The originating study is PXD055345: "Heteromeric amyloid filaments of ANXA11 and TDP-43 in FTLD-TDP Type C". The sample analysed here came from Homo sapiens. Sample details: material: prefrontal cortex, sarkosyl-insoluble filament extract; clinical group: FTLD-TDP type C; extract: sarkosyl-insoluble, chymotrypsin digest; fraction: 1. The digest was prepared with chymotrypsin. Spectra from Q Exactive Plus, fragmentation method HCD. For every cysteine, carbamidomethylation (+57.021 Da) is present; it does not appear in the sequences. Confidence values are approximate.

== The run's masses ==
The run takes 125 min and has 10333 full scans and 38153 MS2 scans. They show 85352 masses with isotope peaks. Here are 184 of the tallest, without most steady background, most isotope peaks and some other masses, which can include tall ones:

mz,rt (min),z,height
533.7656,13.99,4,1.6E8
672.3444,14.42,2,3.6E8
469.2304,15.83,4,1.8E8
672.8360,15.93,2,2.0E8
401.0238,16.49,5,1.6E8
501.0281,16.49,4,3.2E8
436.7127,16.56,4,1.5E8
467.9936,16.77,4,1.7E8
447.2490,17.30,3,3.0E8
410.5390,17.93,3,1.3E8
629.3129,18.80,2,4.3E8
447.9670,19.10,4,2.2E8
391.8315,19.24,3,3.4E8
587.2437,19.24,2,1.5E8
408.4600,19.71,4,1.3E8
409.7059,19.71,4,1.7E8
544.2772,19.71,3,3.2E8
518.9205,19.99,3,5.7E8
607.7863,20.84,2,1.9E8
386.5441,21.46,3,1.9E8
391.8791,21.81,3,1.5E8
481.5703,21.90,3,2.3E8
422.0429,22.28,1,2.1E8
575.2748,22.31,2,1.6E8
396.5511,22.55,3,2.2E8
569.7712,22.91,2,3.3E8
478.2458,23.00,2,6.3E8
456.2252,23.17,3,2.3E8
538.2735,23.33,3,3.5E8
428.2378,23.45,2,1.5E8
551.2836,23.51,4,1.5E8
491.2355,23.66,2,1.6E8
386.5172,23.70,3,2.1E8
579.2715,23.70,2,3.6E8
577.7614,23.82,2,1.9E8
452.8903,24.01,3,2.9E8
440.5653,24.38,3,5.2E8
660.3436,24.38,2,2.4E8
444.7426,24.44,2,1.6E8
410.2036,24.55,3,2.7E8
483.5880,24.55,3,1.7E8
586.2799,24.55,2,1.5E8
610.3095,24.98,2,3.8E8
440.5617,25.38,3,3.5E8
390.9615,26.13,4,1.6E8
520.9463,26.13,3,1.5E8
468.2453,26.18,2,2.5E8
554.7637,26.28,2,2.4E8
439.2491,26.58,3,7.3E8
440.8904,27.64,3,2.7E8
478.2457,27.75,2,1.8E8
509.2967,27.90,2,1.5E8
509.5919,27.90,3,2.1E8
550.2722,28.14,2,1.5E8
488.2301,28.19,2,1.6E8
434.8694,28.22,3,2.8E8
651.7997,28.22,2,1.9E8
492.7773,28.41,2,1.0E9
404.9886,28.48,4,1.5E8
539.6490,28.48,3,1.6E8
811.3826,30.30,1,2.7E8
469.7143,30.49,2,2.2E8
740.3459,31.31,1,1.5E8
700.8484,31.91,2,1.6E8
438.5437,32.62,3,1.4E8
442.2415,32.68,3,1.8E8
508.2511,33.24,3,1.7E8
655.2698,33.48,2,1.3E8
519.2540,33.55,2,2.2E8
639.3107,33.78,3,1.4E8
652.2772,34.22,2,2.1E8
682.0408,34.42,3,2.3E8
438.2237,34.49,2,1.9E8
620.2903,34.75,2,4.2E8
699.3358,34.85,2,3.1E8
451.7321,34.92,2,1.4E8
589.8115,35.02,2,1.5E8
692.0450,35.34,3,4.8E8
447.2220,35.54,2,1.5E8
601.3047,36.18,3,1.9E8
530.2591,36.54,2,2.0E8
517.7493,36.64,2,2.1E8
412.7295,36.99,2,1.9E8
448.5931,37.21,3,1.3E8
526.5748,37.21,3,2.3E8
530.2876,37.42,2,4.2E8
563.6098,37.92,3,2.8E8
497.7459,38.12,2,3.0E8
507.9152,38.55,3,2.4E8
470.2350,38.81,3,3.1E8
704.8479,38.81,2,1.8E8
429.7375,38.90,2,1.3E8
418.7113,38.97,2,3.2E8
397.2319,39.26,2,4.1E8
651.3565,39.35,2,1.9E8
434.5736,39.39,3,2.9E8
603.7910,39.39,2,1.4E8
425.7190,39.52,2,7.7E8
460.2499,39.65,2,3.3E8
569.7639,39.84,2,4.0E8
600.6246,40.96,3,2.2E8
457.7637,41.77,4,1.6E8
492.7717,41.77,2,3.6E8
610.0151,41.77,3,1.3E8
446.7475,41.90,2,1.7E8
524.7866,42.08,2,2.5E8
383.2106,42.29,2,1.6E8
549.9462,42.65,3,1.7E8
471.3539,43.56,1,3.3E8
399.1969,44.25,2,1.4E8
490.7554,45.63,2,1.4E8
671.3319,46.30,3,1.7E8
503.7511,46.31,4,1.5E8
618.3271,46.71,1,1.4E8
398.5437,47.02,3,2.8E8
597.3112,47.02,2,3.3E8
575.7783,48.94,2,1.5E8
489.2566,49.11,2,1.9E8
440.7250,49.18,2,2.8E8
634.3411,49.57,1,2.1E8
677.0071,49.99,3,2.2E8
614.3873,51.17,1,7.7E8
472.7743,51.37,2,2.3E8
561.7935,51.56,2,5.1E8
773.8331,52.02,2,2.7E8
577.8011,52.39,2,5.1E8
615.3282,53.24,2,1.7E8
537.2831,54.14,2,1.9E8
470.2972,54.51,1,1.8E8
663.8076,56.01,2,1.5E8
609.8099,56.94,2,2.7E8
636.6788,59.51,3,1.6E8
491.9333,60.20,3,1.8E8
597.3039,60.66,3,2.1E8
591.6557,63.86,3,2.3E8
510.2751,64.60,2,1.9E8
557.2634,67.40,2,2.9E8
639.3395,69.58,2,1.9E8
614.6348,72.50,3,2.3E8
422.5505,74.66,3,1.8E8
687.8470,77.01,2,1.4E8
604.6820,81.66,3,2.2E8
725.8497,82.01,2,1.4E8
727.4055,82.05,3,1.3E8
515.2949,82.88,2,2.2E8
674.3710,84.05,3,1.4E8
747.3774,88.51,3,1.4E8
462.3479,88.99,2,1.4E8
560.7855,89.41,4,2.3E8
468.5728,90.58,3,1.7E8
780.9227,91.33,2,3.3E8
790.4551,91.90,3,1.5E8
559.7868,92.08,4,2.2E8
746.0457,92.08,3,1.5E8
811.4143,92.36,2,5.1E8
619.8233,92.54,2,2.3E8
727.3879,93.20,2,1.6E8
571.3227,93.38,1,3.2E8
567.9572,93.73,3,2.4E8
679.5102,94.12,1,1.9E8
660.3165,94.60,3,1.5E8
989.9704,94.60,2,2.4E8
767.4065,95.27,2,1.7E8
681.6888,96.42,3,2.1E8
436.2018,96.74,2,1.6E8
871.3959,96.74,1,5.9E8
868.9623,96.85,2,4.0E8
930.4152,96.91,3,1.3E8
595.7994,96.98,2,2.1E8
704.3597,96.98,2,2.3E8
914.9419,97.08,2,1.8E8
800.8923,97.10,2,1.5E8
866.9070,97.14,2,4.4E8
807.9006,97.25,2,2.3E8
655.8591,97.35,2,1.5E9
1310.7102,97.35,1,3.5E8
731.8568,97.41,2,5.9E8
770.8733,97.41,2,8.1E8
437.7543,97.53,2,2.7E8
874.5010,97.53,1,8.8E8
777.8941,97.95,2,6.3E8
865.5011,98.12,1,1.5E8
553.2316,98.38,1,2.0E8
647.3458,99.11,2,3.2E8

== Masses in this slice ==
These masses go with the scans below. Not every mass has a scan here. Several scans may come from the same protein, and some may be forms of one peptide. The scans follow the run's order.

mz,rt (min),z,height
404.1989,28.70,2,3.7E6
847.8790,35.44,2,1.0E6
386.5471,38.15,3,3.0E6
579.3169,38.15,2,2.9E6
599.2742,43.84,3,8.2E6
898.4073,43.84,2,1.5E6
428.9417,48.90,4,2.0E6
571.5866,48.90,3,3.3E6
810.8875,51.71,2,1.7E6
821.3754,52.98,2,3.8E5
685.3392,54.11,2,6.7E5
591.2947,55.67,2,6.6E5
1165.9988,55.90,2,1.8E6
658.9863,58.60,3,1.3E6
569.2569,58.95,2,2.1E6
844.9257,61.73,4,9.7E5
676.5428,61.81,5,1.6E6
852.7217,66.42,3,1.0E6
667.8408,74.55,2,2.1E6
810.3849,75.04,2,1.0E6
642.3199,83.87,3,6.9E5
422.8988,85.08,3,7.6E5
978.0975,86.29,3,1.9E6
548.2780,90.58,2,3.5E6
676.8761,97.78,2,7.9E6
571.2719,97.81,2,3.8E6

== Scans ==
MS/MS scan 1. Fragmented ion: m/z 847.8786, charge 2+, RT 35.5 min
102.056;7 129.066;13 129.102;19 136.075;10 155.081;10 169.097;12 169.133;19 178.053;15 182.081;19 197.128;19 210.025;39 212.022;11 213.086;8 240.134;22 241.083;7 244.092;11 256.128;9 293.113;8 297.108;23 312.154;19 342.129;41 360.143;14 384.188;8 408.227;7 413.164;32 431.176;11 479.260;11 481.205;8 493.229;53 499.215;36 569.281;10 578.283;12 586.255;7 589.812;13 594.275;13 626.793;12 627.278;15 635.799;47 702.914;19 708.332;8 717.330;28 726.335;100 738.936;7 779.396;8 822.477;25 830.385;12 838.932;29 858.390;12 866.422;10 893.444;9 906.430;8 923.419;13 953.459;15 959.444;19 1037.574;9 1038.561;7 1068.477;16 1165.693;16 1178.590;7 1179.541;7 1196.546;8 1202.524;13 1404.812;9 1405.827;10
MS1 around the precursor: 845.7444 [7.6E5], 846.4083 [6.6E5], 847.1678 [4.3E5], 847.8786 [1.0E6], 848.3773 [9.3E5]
Candidate: GADPGTQDSSGKTPVDY (99%)
From: ARF GTPase-activating protein GIT2 (GIT2, Q14161)
Fragment assignments: [(182.081, "y1"), (297.108, "y2"), (493.229, "y4"), (594.275, "y5"), (779.396, "y7"), (866.422, "y8"), (953.459, "y9"), (1068.477, "y10"), (1196.546, "y11"), (726.335, "y14 2+"), (129.066, "b2"), (244.092, "b3"), (499.215, "b6"), (627.278, "b7"), (1202.524, "b13"), (717.330, "y14-H2O 2+"), (481.205, "b6-H2O"), (256.128, "int. PGT"), (312.154, "int. PVD"), (384.188, "int. PGTQ"), (136.075, "imm. Y")]

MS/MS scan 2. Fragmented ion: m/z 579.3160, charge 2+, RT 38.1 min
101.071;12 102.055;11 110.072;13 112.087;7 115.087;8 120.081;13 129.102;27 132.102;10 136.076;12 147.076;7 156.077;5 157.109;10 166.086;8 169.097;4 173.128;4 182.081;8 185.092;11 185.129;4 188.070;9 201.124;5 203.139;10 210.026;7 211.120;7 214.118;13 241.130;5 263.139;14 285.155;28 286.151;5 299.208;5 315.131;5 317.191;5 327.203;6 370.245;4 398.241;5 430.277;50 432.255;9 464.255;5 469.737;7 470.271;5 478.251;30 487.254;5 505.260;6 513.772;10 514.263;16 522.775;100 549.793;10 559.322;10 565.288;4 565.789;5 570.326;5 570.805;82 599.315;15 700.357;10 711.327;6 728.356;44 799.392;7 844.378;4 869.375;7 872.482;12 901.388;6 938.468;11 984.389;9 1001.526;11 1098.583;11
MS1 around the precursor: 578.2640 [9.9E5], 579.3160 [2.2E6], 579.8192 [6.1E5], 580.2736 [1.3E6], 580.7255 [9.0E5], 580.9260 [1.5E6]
Candidate: REALEEARAL (95%)
From: Necdin (NDN, Q99608)
Fragment assignments: [(132.102, "y1"), (203.139, "y2"), (430.277, "y4"), (559.322, "y5"), (872.482, "y8"), (1001.526, "y9"), (286.151, "b2"), (470.271, "b4"), (599.315, "b5"), (728.356, "b6"), (799.392, "b7"), (478.251, "b8 2+"), (513.772, "b9 2+"), (185.129, "y2-H2O"), (711.327, "b6-NH3"), (938.468, "b8-NH3"), (469.737, "b8-NH3 2+"), (505.260, "b9-NH3 2+"), (570.805, "precursor-NH3 2+"), (102.055, "imm. E"), (112.087, "imm. R-NH3")]

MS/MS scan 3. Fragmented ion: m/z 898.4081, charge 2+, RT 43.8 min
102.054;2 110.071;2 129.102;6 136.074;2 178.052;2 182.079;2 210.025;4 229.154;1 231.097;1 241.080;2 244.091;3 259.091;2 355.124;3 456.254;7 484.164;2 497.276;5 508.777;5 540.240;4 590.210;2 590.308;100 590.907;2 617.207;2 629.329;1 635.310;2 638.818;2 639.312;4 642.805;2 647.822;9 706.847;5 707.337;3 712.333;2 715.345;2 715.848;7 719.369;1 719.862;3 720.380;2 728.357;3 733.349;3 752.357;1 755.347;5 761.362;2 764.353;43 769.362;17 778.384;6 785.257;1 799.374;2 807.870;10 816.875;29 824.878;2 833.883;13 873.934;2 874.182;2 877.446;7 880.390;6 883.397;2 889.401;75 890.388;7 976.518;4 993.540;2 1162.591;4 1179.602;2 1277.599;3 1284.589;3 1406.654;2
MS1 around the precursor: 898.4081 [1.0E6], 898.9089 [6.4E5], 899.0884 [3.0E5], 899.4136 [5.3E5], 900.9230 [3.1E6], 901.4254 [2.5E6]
Candidate: EENEDGEVVRVRDSY (99%)
From: Vesicular inhibitory amino acid transporter (SLC32A1, Q9H598)
Fragment assignments: [(182.079, "y1"), (540.240, "y4"), (639.312, "y5"), (993.540, "y8"), (497.276, "y8 2+"), (1179.602, "y10"), (590.308, "y10 2+"), (647.822, "y11 2+"), (712.333, "y12 2+"), (769.362, "y13 2+"), (833.883, "y14 2+"), (259.091, "b2"), (617.207, "b5"), (706.847, "b12 2+"), (764.353, "b13 2+"), (807.870, "b14 2+"), (778.384, "y6-NH3"), (877.446, "y7-NH3"), (976.518, "y8-NH3"), (1162.591, "y10-NH3"), (1277.599, "y11-NH3"), (638.818, "y11-H2O 2+"), (1406.654, "y12-NH3"), (824.878, "y14-H2O 2+"), (241.080, "b2-H2O"), (355.124, "b3-H2O"), (484.164, "b4-H2O"), (785.257, "b7-H2O"), (755.347, "b13-H2O 2+"), (102.054, "a1"), (231.097, "a2"), (889.401, "precursor-H2O 2+"), (244.091, "int. EN"), (136.074, "imm. Y")]

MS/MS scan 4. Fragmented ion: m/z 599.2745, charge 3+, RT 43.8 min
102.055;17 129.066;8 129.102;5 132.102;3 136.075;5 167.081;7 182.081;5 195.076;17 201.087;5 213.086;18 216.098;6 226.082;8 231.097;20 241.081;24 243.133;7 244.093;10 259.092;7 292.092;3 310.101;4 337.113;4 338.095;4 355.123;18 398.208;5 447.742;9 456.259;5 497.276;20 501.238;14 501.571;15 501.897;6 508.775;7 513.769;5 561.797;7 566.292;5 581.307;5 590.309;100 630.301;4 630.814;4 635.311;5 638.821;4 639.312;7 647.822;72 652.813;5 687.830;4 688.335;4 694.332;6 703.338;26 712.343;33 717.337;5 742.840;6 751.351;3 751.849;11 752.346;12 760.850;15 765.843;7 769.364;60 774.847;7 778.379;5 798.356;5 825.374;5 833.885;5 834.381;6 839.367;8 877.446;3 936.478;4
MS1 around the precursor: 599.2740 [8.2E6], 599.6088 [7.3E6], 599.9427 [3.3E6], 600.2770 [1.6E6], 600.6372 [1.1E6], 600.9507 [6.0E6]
The same neutral mass as scan 3, in a different charge state and at about the same time. Shared peaks include scan 3's y1, y5, y8 2+, y10 2+, y11 2+, y12 2+, y13 2+ and y14 2+.
Candidate: EENEDGEVVRVRDSY (99%)
From: Vesicular inhibitory amino acid transporter (SLC32A1, Q9H598)
Fragment assignments: [(182.081, "y1"), (639.312, "y5"), (398.208, "y6 2+"), (447.742, "y7 2+"), (497.276, "y8 2+"), (561.797, "y9 2+"), (590.309, "y10 2+"), (647.822, "y11 2+"), (712.343, "y12 2+"), (769.364, "y13 2+"), (833.885, "y14 2+"), (259.092, "b2"), (778.379, "y6-NH3"), (877.446, "y7-NH3"), (581.307, "y10-H2O 2+"), (638.821, "y11-H2O 2+"), (703.338, "y12-H2O 2+"), (760.850, "y13-NH3 2+"), (825.374, "y14-NH3 2+"), (241.081, "b2-H2O"), (355.123, "b3-H2O"), (102.055, "a1"), (231.097, "a2"), (216.098, "int. EN-CO"), (226.082, "int. EN-H2O"), (244.093, "int. EN"), (136.075, "imm. Y"), (834.381, "y14 2+ isotope")]

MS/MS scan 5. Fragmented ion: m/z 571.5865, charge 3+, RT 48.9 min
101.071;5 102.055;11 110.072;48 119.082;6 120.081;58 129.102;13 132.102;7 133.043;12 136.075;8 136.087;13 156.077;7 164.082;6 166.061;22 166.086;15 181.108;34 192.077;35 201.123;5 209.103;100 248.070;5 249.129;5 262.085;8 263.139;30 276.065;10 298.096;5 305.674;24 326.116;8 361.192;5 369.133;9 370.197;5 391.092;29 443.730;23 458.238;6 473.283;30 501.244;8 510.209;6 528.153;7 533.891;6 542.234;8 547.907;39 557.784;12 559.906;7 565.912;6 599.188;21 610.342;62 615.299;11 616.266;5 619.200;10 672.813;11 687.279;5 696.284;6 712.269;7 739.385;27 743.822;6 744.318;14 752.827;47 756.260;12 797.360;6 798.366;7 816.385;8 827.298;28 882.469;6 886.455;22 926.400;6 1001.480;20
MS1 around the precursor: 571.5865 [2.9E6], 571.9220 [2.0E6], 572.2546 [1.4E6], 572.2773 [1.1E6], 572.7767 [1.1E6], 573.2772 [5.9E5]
Candidate: AHCDDLDFEHRQGL (99%)
From: Vesicular inhibitory amino acid transporter (SLC32A1, Q9H598)
Fragment assignments: [(132.102, "y1"), (473.283, "y4"), (610.342, "y5"), (305.674, "y5 2+"), (739.385, "y6"), (370.197, "y6 2+"), (886.455, "y7"), (443.730, "y7 2+"), (1001.480, "y8"), (501.244, "y8 2+"), (557.784, "y9 2+"), (615.299, "y10 2+"), (672.813, "y11 2+"), (752.827, "y12 2+"), (547.907, "y13 3+"), (209.103, "b2"), (369.133, "b3"), (599.188, "b5"), (712.269, "b6"), (827.298, "b7"), (361.192, "y6-H2O 2+"), (743.822, "y12-H2O 2+"), (744.318, "y12-NH3 2+"), (181.108, "a2"), (565.912, "precursor-NH3 3+"), (248.070, "int. CD-CO"), (276.065, "int. CD"), (298.096, "int. HC"), (391.092, "int. CDD"), (528.153, "int. HCDD"), (101.071, "imm. Q"), (102.055, "imm. E"), (110.072, "imm. H"), (120.081, "imm. F"), (133.043, "imm. C(cam)")]
Looks chimeric with: GGTEDRLSCF, charge 2, m/z 571.25; its peaks: y1 166.086, y2 326.116, b6 616.266, y6 797.360, b8 816.385, y7 926.400

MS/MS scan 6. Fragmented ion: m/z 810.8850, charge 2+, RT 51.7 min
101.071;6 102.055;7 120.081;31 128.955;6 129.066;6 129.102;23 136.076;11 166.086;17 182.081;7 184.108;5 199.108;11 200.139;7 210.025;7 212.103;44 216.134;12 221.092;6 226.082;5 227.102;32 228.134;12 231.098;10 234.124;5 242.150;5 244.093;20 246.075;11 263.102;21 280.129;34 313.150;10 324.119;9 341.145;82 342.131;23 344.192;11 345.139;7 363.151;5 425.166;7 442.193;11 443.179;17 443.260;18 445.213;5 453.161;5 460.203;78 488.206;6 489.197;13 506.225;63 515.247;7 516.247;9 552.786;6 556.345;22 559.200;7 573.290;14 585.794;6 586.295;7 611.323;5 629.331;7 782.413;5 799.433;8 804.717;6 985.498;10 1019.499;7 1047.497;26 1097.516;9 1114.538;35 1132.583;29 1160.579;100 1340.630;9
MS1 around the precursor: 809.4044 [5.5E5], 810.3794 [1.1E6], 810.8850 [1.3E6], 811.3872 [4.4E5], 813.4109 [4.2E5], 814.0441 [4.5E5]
Candidate: SKQVINEGEEPENF selected as M+1 (99%)
From: Protein flightless-1 homolog (FLII, Q13045)
Fragment assignments: [(166.086, "y1"), (280.129, "y2"), (506.225, "y4"), (216.134, "b2"), (344.192, "b3"), (443.260, "b4"), (556.345, "b5"), (799.433, "b7"), (985.498, "b9"), (1114.538, "b10"), (1340.630, "b12"), (263.102, "y2-NH3"), (489.197, "y4-NH3"), (199.108, "b2-NH3"), (1097.516, "b10-NH3"), (341.145, "int. PEN"), (101.071, "imm. Q"), (102.055, "imm. E"), (120.081, "imm. F")]

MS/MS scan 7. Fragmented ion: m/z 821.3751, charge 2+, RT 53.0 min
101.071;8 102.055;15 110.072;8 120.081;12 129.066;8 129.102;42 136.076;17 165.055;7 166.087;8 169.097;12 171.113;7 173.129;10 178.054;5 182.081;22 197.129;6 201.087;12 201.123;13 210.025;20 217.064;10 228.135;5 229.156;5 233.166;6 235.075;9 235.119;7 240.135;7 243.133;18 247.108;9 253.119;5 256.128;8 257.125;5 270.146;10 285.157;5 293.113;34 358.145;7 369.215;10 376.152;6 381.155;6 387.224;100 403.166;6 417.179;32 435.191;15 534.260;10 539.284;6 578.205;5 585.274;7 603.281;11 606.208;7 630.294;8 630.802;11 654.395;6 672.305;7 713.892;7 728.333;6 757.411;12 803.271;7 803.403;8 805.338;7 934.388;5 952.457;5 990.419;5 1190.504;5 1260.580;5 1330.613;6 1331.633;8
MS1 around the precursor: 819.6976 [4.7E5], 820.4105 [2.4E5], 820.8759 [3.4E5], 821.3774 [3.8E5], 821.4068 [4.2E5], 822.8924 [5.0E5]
Candidate: VGIGAQKPYDDDAEY selected as M+1 (80%)
From: Protein flightless-1 homolog (FLII, Q13045), if the peptide is right
Fragment assignments: [(182.081, "y1"), (654.395, "b7"), (630.294, "b12 2+"), (1330.613, "b13"), (293.113, "y2-H2O"), (129.102, "a2"), (101.071, "imm. Q"), (102.055, "imm. E"), (136.076, "imm. Y")]

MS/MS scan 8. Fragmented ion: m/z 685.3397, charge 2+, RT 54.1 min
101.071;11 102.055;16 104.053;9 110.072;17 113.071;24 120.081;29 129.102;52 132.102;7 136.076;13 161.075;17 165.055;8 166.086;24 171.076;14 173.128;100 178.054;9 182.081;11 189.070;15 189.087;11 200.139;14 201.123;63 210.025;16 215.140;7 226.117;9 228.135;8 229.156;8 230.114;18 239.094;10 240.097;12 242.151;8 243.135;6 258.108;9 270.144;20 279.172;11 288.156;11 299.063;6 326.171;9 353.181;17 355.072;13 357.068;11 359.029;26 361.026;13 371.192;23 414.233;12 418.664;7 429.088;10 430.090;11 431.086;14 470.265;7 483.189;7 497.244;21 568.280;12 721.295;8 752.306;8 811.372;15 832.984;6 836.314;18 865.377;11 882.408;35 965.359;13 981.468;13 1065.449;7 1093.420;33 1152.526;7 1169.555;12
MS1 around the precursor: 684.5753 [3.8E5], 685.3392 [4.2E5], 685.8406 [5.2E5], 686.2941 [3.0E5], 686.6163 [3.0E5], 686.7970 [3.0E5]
Candidate: SLSTVANEAHNNL (99%)
From: Calmodulin-regulated spectrin-associated protein 3 (CAMSAP3, Q9P1Y5)
Fragment assignments: [(132.102, "y1"), (497.244, "y4"), (568.280, "y5"), (811.372, "y7"), (882.408, "y8"), (981.468, "y9"), (1169.555, "y11"), (201.123, "b2"), (288.156, "b3"), (228.135, "y2-H2O"), (865.377, "y8-NH3"), (1152.526, "y11-NH3"), (270.144, "b3-H2O"), (371.192, "b4-H2O"), (470.265, "b5-H2O"), (173.128, "a2"), (102.055, "imm. E"), (110.072, "imm. H")]

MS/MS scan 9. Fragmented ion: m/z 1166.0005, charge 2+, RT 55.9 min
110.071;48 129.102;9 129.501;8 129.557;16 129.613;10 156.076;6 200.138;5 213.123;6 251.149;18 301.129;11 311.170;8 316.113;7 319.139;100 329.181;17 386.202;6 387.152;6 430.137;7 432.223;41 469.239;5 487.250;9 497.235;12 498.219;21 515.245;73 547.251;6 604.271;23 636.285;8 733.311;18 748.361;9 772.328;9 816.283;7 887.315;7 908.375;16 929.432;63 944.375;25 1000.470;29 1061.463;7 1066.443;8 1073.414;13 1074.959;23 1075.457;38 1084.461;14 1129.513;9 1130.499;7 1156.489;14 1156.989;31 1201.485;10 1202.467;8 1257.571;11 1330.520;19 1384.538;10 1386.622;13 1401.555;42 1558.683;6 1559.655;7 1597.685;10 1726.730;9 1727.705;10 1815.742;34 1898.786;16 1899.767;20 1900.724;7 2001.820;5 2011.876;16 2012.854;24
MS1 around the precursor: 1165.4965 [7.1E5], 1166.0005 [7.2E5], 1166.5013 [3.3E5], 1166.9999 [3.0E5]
Candidate: KAEGEPCGDEGAEAPVEGDIHY selected as M+1 (99%)
From: Vesicular inhibitory amino acid transporter (SLC32A1, Q9H598)
Fragment assignments: [(319.139, "y2"), (432.223, "y3"), (547.251, "y4"), (604.271, "y5"), (733.311, "y6"), (929.432, "y8"), (1000.470, "y9"), (1129.513, "y10"), (1257.571, "y12"), (1386.622, "y13"), (1815.742, "y17"), (908.375, "y17 2+"), (2001.820, "y19"), (200.138, "b2"), (329.181, "b3"), (386.202, "b4"), (515.245, "b5"), (772.328, "b7"), (944.375, "b9"), (1073.414, "b10"), (1201.485, "b12"), (1330.520, "b13"), (1401.555, "b14"), (1597.685, "b16"), (1726.730, "b17"), (1074.959, "b21 2+"), (301.129, "y2-H2O"), (311.170, "b3-H2O"), (497.235, "b5-H2O"), (498.219, "b5-NH3"), (1384.538, "b14-NH3"), (1066.443, "b21-NH3 2+"), (487.250, "a5"), (1156.489, "precursor-H2O 2+"), (1156.989, "precursor-NH3 2+"), (251.149, "int. IH"), (316.113, "int. EGE"), (387.152, "int. AEGE"), (430.137, "int. PCGD"), (110.071, "imm. H"), (1075.457, "b21 2+ isotope")]

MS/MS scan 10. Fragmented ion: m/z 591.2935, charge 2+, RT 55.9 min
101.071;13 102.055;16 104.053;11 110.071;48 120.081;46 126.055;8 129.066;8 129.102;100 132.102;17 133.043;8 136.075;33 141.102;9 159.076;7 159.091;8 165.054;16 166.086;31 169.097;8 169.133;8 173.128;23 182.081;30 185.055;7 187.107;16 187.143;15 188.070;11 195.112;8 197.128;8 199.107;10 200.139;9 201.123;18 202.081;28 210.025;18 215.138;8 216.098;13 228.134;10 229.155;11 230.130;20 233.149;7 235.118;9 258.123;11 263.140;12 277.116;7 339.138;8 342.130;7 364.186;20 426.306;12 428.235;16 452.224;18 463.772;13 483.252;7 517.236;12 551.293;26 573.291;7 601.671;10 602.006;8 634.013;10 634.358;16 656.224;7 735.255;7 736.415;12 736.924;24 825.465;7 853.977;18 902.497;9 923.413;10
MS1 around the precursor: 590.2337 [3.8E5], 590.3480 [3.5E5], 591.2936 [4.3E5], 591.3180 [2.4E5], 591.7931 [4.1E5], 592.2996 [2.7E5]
Candidate: NSHLVPEDGTL (99%)
From: SEC14-like protein 2 (SEC14L2, O76054)
Fragment assignments: [(132.102, "y1"), (233.149, "y2"), (202.081, "b2"), (339.138, "b3"), (452.224, "b4"), (551.293, "b5"), (215.138, "y2-H2O"), (185.055, "b2-NH3"), (517.236, "b10-NH3 2+"), (102.055, "imm. E"), (110.071, "imm. H")]

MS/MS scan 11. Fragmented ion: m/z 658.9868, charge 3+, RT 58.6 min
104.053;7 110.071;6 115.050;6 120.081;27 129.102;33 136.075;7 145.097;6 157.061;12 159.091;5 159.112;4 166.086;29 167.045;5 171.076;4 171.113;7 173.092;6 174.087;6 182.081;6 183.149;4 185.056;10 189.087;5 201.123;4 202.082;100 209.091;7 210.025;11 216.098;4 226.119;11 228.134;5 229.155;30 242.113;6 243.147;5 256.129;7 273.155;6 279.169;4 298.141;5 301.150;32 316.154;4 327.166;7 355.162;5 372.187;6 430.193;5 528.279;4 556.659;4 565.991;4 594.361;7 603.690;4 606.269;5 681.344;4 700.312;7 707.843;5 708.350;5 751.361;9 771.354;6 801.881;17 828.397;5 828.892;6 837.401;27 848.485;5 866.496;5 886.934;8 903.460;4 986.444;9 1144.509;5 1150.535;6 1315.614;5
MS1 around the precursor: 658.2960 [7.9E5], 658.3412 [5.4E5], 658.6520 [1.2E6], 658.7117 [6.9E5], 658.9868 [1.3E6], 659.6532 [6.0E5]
Candidate: SNVATSVSNKSQAKMSGMF selected as M+1 (99%)
From: Vesicular inhibitory amino acid transporter (SLC32A1, Q9H598)
Fragment assignments: [(166.086, "y1"), (700.312, "y6"), (771.354, "y7"), (986.444, "y9"), (1315.614, "y12"), (707.843, "y13 2+"), (751.361, "y14 2+"), (801.881, "y15 2+"), (837.401, "y16 2+"), (886.934, "y17 2+"), (202.082, "b2"), (301.150, "b3"), (372.187, "b4"), (828.397, "y16-H2O 2+"), (828.892, "y16-NH3 2+"), (185.056, "b2-NH3"), (355.162, "b4-NH3"), (174.087, "a2"), (273.155, "a3"), (145.097, "int. AT-CO"), (171.076, "int. TS-H2O"), (171.113, "int. VA"), (173.092, "int. AT"), (189.087, "int. TS"), (216.098, "int. SQ"), (243.147, "int. NK"), (104.053, "imm. M"), (120.081, "imm. F"), (708.350, "y13 2+ isotope")]

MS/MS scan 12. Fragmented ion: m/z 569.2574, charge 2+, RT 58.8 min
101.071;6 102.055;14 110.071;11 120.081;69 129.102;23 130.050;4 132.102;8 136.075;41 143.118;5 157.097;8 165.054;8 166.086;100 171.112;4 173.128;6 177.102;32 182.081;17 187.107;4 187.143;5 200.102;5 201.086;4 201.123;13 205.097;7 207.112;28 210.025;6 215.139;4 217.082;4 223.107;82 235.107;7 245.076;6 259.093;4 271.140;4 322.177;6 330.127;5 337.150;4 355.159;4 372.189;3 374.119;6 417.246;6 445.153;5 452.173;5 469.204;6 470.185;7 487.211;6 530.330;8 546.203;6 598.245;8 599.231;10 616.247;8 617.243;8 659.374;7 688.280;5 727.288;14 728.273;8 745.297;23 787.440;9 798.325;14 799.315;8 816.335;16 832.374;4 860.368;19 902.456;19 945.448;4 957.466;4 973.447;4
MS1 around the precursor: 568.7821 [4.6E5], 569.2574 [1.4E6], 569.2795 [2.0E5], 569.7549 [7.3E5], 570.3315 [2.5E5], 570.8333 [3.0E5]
Candidate: QAATDEEAVGF (99%)
From: Vesicular inhibitory amino acid transporter (SLC32A1, Q9H598)
Fragment assignments: [(166.086, "y1"), (223.107, "y2"), (322.177, "y3"), (200.102, "b2"), (271.140, "b3"), (372.189, "b4"), (487.211, "b5"), (745.297, "b7"), (816.335, "b8"), (205.097, "y2-H2O"), (355.159, "b4-NH3"), (469.204, "b5-H2O"), (470.185, "b5-NH3"), (598.245, "b6-H2O"), (599.231, "b6-NH3"), (727.288, "b7-H2O"), (728.273, "b7-NH3"), (798.325, "b8-H2O"), (799.315, "b8-NH3"), (101.071, "a1"), (129.102, "int. VG-CO"), (143.118, "int. AV-CO"), (157.097, "int. VG"), (171.112, "int. AV"), (201.086, "int. EA"), (217.082, "int. TD"), (245.076, "int. DE"), (259.093, "int. EE"), (330.127, "int. EEA"), (374.119, "int. DEE"), (445.153, "int. DEEA"), (102.055, "imm. E"), (120.081, "imm. F")]

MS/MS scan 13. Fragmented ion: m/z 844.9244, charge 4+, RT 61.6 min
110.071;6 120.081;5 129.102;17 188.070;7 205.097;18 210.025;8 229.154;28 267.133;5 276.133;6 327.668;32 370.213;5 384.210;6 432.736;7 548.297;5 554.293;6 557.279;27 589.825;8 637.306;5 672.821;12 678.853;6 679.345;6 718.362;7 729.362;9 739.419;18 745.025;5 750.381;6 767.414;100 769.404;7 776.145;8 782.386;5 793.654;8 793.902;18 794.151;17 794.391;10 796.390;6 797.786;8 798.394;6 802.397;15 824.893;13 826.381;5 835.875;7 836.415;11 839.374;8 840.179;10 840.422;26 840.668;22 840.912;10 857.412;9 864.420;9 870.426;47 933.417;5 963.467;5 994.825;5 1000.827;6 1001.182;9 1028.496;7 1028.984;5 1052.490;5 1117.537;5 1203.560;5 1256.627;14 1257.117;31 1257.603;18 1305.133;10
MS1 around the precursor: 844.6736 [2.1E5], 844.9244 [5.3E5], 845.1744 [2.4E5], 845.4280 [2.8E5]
Candidate: QRGSGAPLPPSGSKDQVGGGGEFGGHDKPKITAW selected as M+1 (90%)
From: Vesicular inhibitory amino acid transporter (SLC32A1, Q9H598)
Fragment assignments: [(205.097, "y1"), (276.133, "y2"), (548.297, "y9 2+"), (678.853, "y12 2+"), (857.412, "y17 2+"), (1028.496, "y20 2+"), (1305.133, "y26 2+"), (870.426, "y26 3+"), (557.279, "b6"), (327.668, "b7 2+"), (767.414, "b8"), (384.210, "b8 2+"), (432.736, "b9 2+"), (718.362, "b15 2+"), (782.386, "b16 2+"), (637.306, "b7-NH3"), (750.381, "b8-NH3"), (739.419, "a8"), (840.179, "precursor-H2O 4+"), (840.422, "precursor-NH3 4+"), (554.293, "int. PPSGSK"), (110.071, "imm. H"), (120.081, "imm. F"), (840.668, "precursor-NH3 4+ isotope"), (840.912, "precursor-NH3 4+ 2nd isotope")]

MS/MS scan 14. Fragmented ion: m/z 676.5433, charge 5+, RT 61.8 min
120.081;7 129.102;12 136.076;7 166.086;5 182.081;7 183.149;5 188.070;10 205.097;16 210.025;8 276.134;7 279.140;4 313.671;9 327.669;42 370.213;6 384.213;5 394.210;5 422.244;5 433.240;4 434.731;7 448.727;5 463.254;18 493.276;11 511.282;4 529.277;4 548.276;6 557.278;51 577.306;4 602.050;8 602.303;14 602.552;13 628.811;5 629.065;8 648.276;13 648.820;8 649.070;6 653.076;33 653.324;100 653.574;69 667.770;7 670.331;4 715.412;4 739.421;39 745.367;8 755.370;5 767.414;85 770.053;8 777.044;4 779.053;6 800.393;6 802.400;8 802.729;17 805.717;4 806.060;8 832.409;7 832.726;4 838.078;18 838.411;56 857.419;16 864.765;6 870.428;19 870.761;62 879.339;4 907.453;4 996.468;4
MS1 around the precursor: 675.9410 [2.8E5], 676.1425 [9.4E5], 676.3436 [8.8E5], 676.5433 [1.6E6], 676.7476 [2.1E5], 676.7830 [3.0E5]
Candidate: QRGSGAPLPPSGSKDQVGGGGEFGGHDKPKITAW selected as M+3 (90%)
From: Vesicular inhibitory amino acid transporter (SLC32A1, Q9H598)
Fragment assignments: [(205.097, "y1"), (276.134, "y2"), (715.412, "y6"), (800.393, "y15 2+"), (857.419, "y17 2+"), (838.078, "y25 3+"), (870.428, "y26 3+"), (557.278, "b6"), (279.140, "b6 2+"), (327.669, "b7 2+"), (767.414, "b8"), (384.213, "b8 2+"), (739.421, "a8"), (120.081, "imm. F"), (838.411, "y25 3+ isotope"), (870.761, "y26 3+ isotope")]

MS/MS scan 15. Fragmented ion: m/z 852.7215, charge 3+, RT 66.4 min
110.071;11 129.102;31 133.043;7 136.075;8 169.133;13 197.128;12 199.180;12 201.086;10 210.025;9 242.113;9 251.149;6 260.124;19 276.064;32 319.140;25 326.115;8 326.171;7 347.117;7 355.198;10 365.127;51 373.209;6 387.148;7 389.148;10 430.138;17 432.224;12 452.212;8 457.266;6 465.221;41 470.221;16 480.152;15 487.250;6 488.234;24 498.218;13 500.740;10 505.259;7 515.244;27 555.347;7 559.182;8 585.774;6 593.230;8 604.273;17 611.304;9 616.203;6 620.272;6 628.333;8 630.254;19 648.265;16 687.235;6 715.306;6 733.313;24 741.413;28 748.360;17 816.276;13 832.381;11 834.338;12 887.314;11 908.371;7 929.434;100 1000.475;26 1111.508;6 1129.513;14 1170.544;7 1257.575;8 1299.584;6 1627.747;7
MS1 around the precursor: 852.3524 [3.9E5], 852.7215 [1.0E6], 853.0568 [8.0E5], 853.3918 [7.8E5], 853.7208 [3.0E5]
Candidate: ILKAEGEPCGDEGAEAPVEGDIHY (99%)
From: Vesicular inhibitory amino acid transporter (SLC32A1, Q9H598)
Fragment assignments: [(319.140, "y2"), (432.224, "y3"), (604.273, "y5"), (733.313, "y6"), (832.381, "y7"), (929.434, "y8"), (465.221, "y8 2+"), (1000.475, "y9"), (500.740, "y9 2+"), (1129.513, "y10"), (1257.575, "y12"), (908.371, "y17 2+"), (555.347, "b5"), (741.413, "b7"), (1170.544, "b11"), (585.774, "b11 2+"), (1299.584, "b12"), (715.306, "y6-H2O"), (1111.508, "y10-H2O"), (169.133, "b3-H2O 2+"), (199.180, "a2"), (197.128, "int. PV"), (201.086, "int. AE"), (251.149, "int. IH"), (326.171, "int. PVE"), (387.148, "int. AEGE"), (430.138, "int. PCGD"), (498.218, "int. PVEGD"), (559.182, "int. PCGDE"), (611.304, "int. PVEGDI"), (616.203, "int. PCGDEG"), (110.071, "imm. H"), (133.043, "imm. C(cam)"), (136.075, "imm. Y")]

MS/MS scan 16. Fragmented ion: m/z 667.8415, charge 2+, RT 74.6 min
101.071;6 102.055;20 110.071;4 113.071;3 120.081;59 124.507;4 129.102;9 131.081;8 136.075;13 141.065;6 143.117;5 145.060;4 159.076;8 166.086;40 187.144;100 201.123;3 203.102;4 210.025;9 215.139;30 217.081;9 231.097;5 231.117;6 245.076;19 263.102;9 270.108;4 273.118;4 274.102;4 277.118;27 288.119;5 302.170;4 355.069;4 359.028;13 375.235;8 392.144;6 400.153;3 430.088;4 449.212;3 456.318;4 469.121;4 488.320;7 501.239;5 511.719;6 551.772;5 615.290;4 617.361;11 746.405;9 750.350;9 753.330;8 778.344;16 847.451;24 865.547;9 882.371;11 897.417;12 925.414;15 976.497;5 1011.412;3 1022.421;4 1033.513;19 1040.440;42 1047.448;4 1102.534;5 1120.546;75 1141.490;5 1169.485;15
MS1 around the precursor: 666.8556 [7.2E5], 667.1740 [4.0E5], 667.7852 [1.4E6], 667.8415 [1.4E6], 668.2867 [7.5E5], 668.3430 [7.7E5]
Candidate: TLSGETEELSRL (99%)
From: Calmodulin-regulated spectrin-associated protein 3 (CAMSAP3, Q9P1Y5)
Fragment assignments: [(375.235, "y3"), (488.320, "y4"), (617.361, "y5"), (746.405, "y6"), (847.451, "y7"), (976.497, "y8"), (1033.513, "y9"), (1120.546, "y10"), (215.139, "b2"), (302.170, "b3"), (1102.534, "y10-H2O"), (551.772, "y10-H2O 2+"), (187.144, "a2"), (274.102, "int. SGE"), (102.055, "imm. E")]
Looks chimeric with: GTEGRGGYFDEF, charge 2, m/z 667.78; its peaks: b2 159.076, y1 166.086, b3 288.119, b5 501.239, b8 778.344, b9 925.414, b10 1040.440, y9 1047.448, b11 1169.485

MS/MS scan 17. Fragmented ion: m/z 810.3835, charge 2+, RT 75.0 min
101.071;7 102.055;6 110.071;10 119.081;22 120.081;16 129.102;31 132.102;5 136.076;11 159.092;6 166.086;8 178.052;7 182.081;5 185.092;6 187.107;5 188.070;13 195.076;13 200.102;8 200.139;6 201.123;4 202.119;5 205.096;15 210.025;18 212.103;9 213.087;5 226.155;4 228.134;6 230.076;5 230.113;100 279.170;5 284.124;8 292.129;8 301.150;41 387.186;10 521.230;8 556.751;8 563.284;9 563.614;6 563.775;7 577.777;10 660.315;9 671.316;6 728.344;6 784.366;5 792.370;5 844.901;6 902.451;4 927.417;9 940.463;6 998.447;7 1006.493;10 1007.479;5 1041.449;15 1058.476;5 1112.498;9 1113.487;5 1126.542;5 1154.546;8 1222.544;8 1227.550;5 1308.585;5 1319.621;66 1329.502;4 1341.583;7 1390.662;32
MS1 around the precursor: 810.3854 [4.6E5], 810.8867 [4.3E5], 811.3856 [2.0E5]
Candidate: TQAPSEGARDVDNLF (90%)
From: DENN domain-containing protein 4B (DENND4B, O75064)
Fragment assignments: [(166.086, "y1"), (279.170, "y2"), (1006.493, "y9"), (1319.621, "y12"), (660.315, "y12 2+"), (1390.662, "y13"), (230.113, "b2"), (301.150, "b3"), (1227.550, "b12"), (1341.583, "b13"), (212.103, "b2-H2O"), (213.087, "b2-NH3"), (284.124, "b3-NH3"), (202.119, "a2"), (185.092, "int. PS"), (200.102, "int. QA"), (200.139, "int. NL-CO"), (228.134, "int. NL"), (230.076, "int. DN"), (101.071, "imm. Q"), (102.055, "imm. E"), (120.081, "imm. F")]

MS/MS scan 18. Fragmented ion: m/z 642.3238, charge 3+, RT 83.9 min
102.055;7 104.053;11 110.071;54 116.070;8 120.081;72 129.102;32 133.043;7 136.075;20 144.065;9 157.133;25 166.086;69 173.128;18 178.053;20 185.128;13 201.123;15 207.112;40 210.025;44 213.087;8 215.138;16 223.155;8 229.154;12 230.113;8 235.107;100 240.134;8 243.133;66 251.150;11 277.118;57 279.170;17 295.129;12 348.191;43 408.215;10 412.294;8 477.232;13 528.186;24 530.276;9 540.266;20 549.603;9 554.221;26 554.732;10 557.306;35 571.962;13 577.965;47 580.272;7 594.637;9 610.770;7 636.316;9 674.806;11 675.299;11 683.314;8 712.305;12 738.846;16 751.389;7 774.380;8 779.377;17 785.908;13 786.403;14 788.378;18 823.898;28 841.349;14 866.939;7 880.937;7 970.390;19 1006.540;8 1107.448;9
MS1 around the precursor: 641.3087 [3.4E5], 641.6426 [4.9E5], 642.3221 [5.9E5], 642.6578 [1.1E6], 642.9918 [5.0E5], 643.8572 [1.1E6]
Candidate: (+42.01)-TSCHIAEEHIQKVAIF (99%)
From: Aspartoacylase (ASPA, P45381)
Fragment assignments: [(166.086, "y1"), (279.170, "y2"), (594.637, "y15 3+"), (144.065, "b1"), (528.186, "b4"), (712.305, "b6"), (841.349, "b7"), (970.390, "b8"), (1107.448, "b9"), (610.770, "b10 2+"), (738.846, "b12 2+"), (788.378, "b13 2+"), (823.898, "b14 2+"), (213.087, "b2-H2O"), (779.377, "b13-H2O 2+"), (116.070, "a1"), (636.316, "precursor-H2O 3+"), (412.294, "int. KVAI"), (102.055, "imm. E"), (110.071, "imm. H"), (120.081, "imm. F"), (133.043, "imm. C(cam)")]

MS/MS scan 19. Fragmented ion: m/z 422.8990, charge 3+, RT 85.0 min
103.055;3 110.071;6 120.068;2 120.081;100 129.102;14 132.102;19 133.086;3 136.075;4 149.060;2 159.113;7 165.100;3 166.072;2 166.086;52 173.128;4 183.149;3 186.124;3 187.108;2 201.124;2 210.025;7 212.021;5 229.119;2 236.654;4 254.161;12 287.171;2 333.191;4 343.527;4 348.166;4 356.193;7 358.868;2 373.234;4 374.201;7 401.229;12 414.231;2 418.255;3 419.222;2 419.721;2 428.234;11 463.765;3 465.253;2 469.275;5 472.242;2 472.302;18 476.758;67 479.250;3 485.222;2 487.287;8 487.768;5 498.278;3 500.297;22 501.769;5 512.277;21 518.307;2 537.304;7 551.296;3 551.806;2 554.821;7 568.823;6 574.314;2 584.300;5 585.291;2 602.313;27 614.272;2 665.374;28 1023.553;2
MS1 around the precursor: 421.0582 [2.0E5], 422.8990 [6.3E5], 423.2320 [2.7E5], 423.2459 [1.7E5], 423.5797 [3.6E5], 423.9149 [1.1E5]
Candidate: KGTSLDPRFVF (99%)
From: Protein flightless-1 homolog (FLII, Q13045)
Fragment assignments: [(166.086, "y1"), (665.374, "y5"), (333.191, "y5 2+"), (186.124, "b2"), (287.171, "b3"), (374.201, "b4"), (487.287, "b5"), (602.313, "b6"), (428.234, "b8 2+"), (501.769, "b9 2+"), (551.296, "b10 2+"), (356.193, "b4-H2O"), (469.275, "b5-H2O"), (584.300, "b6-H2O"), (585.291, "b6-NH3"), (419.721, "b8-NH3 2+"), (574.314, "a6"), (173.128, "int. SL-CO"), (201.124, "int. SL"), (229.119, "int. LD"), (254.161, "int. PR"), (401.229, "int. PRF"), (500.297, "int. PRFV"), (120.081, "imm. F")]

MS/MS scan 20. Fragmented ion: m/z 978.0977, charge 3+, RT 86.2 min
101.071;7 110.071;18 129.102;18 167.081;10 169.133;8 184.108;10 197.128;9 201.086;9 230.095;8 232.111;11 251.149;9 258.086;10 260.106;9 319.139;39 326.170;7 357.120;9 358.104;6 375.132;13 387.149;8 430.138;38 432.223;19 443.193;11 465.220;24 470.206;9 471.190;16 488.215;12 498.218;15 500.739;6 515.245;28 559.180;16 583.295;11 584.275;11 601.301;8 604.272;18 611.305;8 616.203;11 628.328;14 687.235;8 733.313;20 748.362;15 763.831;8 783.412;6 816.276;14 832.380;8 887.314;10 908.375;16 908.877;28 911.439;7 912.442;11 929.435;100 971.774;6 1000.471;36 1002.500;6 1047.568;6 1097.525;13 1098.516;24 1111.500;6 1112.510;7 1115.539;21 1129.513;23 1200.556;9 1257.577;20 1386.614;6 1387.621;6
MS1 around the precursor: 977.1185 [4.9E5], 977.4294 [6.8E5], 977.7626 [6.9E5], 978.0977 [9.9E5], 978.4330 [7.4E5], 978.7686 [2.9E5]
Candidate: QMDILKAEGEPCGDEGAEAPVEGDIHY selected as M+2 (99%)
From: Vesicular inhibitory amino acid transporter (SLC32A1, Q9H598)
Fragment assignments: [(319.139, "y2"), (432.223, "y3"), (604.272, "y5"), (733.313, "y6"), (832.380, "y7"), (929.435, "y8"), (465.220, "y8 2+"), (1000.471, "y9"), (500.739, "y9 2+"), (1129.513, "y10"), (1200.556, "y11"), (1257.577, "y12"), (1386.614, "y13"), (908.375, "y17 2+"), (260.106, "b2"), (375.132, "b3"), (488.215, "b4"), (601.301, "b5"), (1115.539, "b10"), (1111.500, "y10-H2O"), (357.120, "b3-H2O"), (358.104, "b3-NH3"), (470.206, "b4-H2O"), (471.190, "b4-NH3"), (583.295, "b5-H2O"), (584.275, "b5-NH3"), (783.412, "b7-NH3"), (912.442, "b8-NH3"), (1097.525, "b10-H2O"), (1098.516, "b10-NH3"), (763.831, "b14-H2O 2+"), (101.071, "a1"), (232.111, "a2"), (169.133, "int. PV-CO"), (197.128, "int. PV"), (201.086, "int. AE"), (251.149, "int. IH"), (326.170, "int. PVE"), (387.149, "int. AEGE"), (430.138, "int. PCGD"), (498.218, "int. PVEGD"), (559.180, "int. PCGDE"), (611.305, "int. PVEGDI"), (616.203, "int. PCGDEG"), (110.071, "imm. H"), (908.877, "y17 2+ isotope"), (1112.510, "y10-H2O isotope"), (1387.621, "y13 isotope")]

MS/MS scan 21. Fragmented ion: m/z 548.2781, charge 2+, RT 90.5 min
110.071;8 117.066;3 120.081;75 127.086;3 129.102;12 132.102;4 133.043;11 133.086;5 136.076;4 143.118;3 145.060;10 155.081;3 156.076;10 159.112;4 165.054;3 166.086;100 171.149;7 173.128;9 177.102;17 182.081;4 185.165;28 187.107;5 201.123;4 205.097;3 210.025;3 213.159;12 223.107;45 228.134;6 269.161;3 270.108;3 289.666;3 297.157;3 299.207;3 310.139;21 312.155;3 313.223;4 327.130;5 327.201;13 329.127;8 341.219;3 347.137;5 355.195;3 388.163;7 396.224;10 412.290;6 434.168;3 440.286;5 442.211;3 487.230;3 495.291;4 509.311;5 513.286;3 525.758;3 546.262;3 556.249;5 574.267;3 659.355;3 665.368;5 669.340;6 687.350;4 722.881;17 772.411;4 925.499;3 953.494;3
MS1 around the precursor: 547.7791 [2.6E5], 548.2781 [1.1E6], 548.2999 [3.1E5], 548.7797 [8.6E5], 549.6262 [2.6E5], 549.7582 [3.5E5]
Candidate: VIGGICSVSGF (99%)
From: Vesicular inhibitory amino acid transporter (SLC32A1, Q9H598)
Fragment assignments: [(166.086, "y1"), (223.107, "y2"), (310.139, "y3"), (213.159, "b2"), (327.201, "b4"), (440.286, "b5"), (687.350, "b7"), (205.097, "y2-H2O"), (669.340, "b7-H2O"), (185.165, "a2"), (299.207, "a4"), (412.290, "a5"), (659.355, "a7"), (117.066, "int. SG-CO"), (145.060, "int. SG"), (159.112, "int. SV-CO"), (187.107, "int. SV"), (228.134, "int. IGG"), (329.127, "int. CSV-H2O"), (341.219, "int. IGGI"), (347.137, "int. CSV"), (388.163, "int. GGIC"), (434.168, "int. CSVS"), (120.081, "imm. F"), (133.043, "imm. C(cam)")]

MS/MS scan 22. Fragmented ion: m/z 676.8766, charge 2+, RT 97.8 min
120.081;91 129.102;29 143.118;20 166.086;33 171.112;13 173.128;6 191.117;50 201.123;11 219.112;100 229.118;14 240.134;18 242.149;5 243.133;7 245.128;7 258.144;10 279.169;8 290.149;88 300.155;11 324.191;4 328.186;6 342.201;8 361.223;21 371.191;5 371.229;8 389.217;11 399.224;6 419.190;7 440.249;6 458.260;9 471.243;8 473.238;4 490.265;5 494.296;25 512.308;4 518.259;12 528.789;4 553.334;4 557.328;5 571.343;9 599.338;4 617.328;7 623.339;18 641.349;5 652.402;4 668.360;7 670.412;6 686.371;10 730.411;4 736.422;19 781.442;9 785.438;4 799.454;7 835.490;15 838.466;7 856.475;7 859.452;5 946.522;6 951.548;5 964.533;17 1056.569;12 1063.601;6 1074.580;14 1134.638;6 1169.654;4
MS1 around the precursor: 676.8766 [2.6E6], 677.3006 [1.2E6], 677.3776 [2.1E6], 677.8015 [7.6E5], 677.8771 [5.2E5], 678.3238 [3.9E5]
Candidate: FAAVEVLEKSLF (99%)
From: Vesicular inhibitory amino acid transporter (SLC32A1, Q9H598)
Fragment assignments: [(166.086, "y1"), (279.169, "y2"), (494.296, "y4"), (623.339, "y5"), (736.422, "y6"), (835.490, "y7"), (964.533, "y8"), (1063.601, "y9"), (1134.638, "y10"), (219.112, "b2"), (290.149, "b3"), (389.217, "b4"), (518.259, "b5"), (617.328, "b6"), (730.411, "b7"), (859.452, "b8"), (1074.580, "b10"), (946.522, "y8-H2O"), (1056.569, "b10-H2O"), (528.789, "b10-H2O 2+"), (1169.654, "b11-H2O"), (191.117, "a2"), (361.223, "a4"), (490.265, "a5"), (668.360, "precursor-NH3 2+"), (143.118, "int. AV-CO"), (171.112, "int. AV"), (173.128, "int. SL-CO"), (201.123, "int. SL"), (229.118, "int. VE"), (240.134, "int. EK-H2O"), (242.149, "int. AAV"), (243.133, "int. LE"), (258.144, "int. EK"), (300.155, "int. AVE"), (324.191, "int. EVL-H2O"), (328.186, "int. VEV"), (342.201, "int. EVL"), (371.191, "int. AAVE"), (371.229, "int. LEK"), (399.224, "int. AVEV"), (458.260, "int. LEKS"), (471.243, "int. EVLE"), (120.081, "imm. F")]

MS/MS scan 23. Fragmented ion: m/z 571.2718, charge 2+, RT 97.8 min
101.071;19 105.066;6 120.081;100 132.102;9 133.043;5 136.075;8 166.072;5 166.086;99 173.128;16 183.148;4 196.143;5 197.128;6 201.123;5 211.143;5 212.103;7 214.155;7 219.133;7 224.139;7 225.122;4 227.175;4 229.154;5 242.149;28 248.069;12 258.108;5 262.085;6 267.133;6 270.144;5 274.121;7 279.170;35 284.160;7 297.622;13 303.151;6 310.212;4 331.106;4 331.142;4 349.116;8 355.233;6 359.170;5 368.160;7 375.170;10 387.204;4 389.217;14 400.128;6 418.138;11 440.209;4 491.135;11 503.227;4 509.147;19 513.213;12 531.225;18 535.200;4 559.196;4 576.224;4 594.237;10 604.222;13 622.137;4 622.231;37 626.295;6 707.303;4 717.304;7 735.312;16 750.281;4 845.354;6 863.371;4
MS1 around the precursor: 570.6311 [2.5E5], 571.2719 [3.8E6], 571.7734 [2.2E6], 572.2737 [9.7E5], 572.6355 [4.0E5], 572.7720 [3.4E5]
Candidate: SCTCIIQLF (99%)
From: Apolipoprotein D (APOD, P05090)
Fragment assignments: [(166.086, "y1"), (279.170, "y2"), (248.069, "b2"), (349.116, "b3"), (509.147, "b4"), (622.231, "b5"), (735.312, "b6"), (863.371, "b7"), (389.217, "y3-H2O"), (331.106, "b3-H2O"), (491.135, "b4-H2O"), (604.222, "b5-H2O"), (717.304, "b6-H2O"), (594.237, "a5"), (214.155, "int. IQ-CO"), (227.175, "int. II"), (242.149, "int. IQ"), (262.085, "int. CT"), (274.121, "int. CI"), (355.233, "int. IIQ"), (375.170, "int. TCI"), (387.204, "int. CII"), (535.200, "int. CTCI"), (101.071, "imm. Q"), (120.081, "imm. F"), (133.043, "imm. C(cam)")]

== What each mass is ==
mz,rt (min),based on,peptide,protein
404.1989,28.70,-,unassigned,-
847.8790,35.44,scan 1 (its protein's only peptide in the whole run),GADPGTQDSSGKTPVDY,GIT2 (rests on one peptide)
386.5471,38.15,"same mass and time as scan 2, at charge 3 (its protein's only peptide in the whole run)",REALEEARAL,NDN (rests on one peptide)
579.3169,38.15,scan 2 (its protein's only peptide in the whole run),REALEEARAL,NDN (rests on one peptide)
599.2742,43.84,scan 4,EENEDGEVVRVRDSY,SLC32A1
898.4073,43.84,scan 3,EENEDGEVVRVRDSY,SLC32A1
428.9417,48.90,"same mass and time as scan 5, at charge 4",AHCDDLDFEHRQGL,SLC32A1
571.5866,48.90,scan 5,AHCDDLDFEHRQGL,SLC32A1
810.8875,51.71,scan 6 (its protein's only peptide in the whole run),SKQVINEGEEPENF selected as M+1,FLII (rests on one peptide)
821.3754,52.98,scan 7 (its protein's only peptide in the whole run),VGIGAQKPYDDDAEY selected as M+1 (uncertain),"FLII, if the peptide is right (rests on one peptide)"
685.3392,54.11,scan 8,SLSTVANEAHNNL,CAMSAP3
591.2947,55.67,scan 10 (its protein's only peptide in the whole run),NSHLVPEDGTL,SEC14L2 (rests on one peptide)
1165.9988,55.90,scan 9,KAEGEPCGDEGAEAPVEGDIHY selected as M+1,SLC32A1
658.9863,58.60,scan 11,SNVATSVSNKSQAKMSGMF selected as M+1,SLC32A1
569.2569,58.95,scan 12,QAATDEEAVGF,SLC32A1
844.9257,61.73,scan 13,QRGSGAPLPPSGSKDQVGGGGEFGGHDKPKITAW selected as M+1,SLC32A1
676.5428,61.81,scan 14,QRGSGAPLPPSGSKDQVGGGGEFGGHDKPKITAW selected as M+3,SLC32A1
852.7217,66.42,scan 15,ILKAEGEPCGDEGAEAPVEGDIHY,SLC32A1
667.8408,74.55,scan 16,TLSGETEELSRL,CAMSAP3
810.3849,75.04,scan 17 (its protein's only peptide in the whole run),TQAPSEGARDVDNLF,DENND4B (rests on one peptide)
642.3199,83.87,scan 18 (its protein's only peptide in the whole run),(+42.01)-TSCHIAEEHIQKVAIF,ASPA (rests on one peptide)
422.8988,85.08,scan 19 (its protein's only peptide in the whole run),KGTSLDPRFVF,FLII (rests on one peptide)
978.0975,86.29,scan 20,QMDILKAEGEPCGDEGAEAPVEGDIHY selected as M+2,SLC32A1
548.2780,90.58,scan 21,VIGGICSVSGF,SLC32A1
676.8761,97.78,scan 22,FAAVEVLEKSLF,SLC32A1
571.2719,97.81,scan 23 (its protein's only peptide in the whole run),SCTCIIQLF,APOD (rests on one peptide)

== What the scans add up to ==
- Scans 3, 4, 5, 9, 11, 12, 13, 14, 15, 20, 21 and 22: 10 peptides of Vesicular inhibitory amino acid transporter (SLC32A1, Q9H598). These scans cover residues 10-28, 34-119, 172-186, 399-410 and 498-508 of its 525 residues.
- Scans 6 and 19: 2 peptides of Protein flightless-1 homolog (FLII, Q13045). These scans cover residues 638-648 and 1130-1143 of its 1269 residues. Scan 7 may belong here too.
- Scans 8 and 16: 2 peptides of Calmodulin-regulated spectrin-associated protein 3 (CAMSAP3, Q9P1Y5). These scans cover residues 1051-1063 and 1174-1185 of its 1249 residues.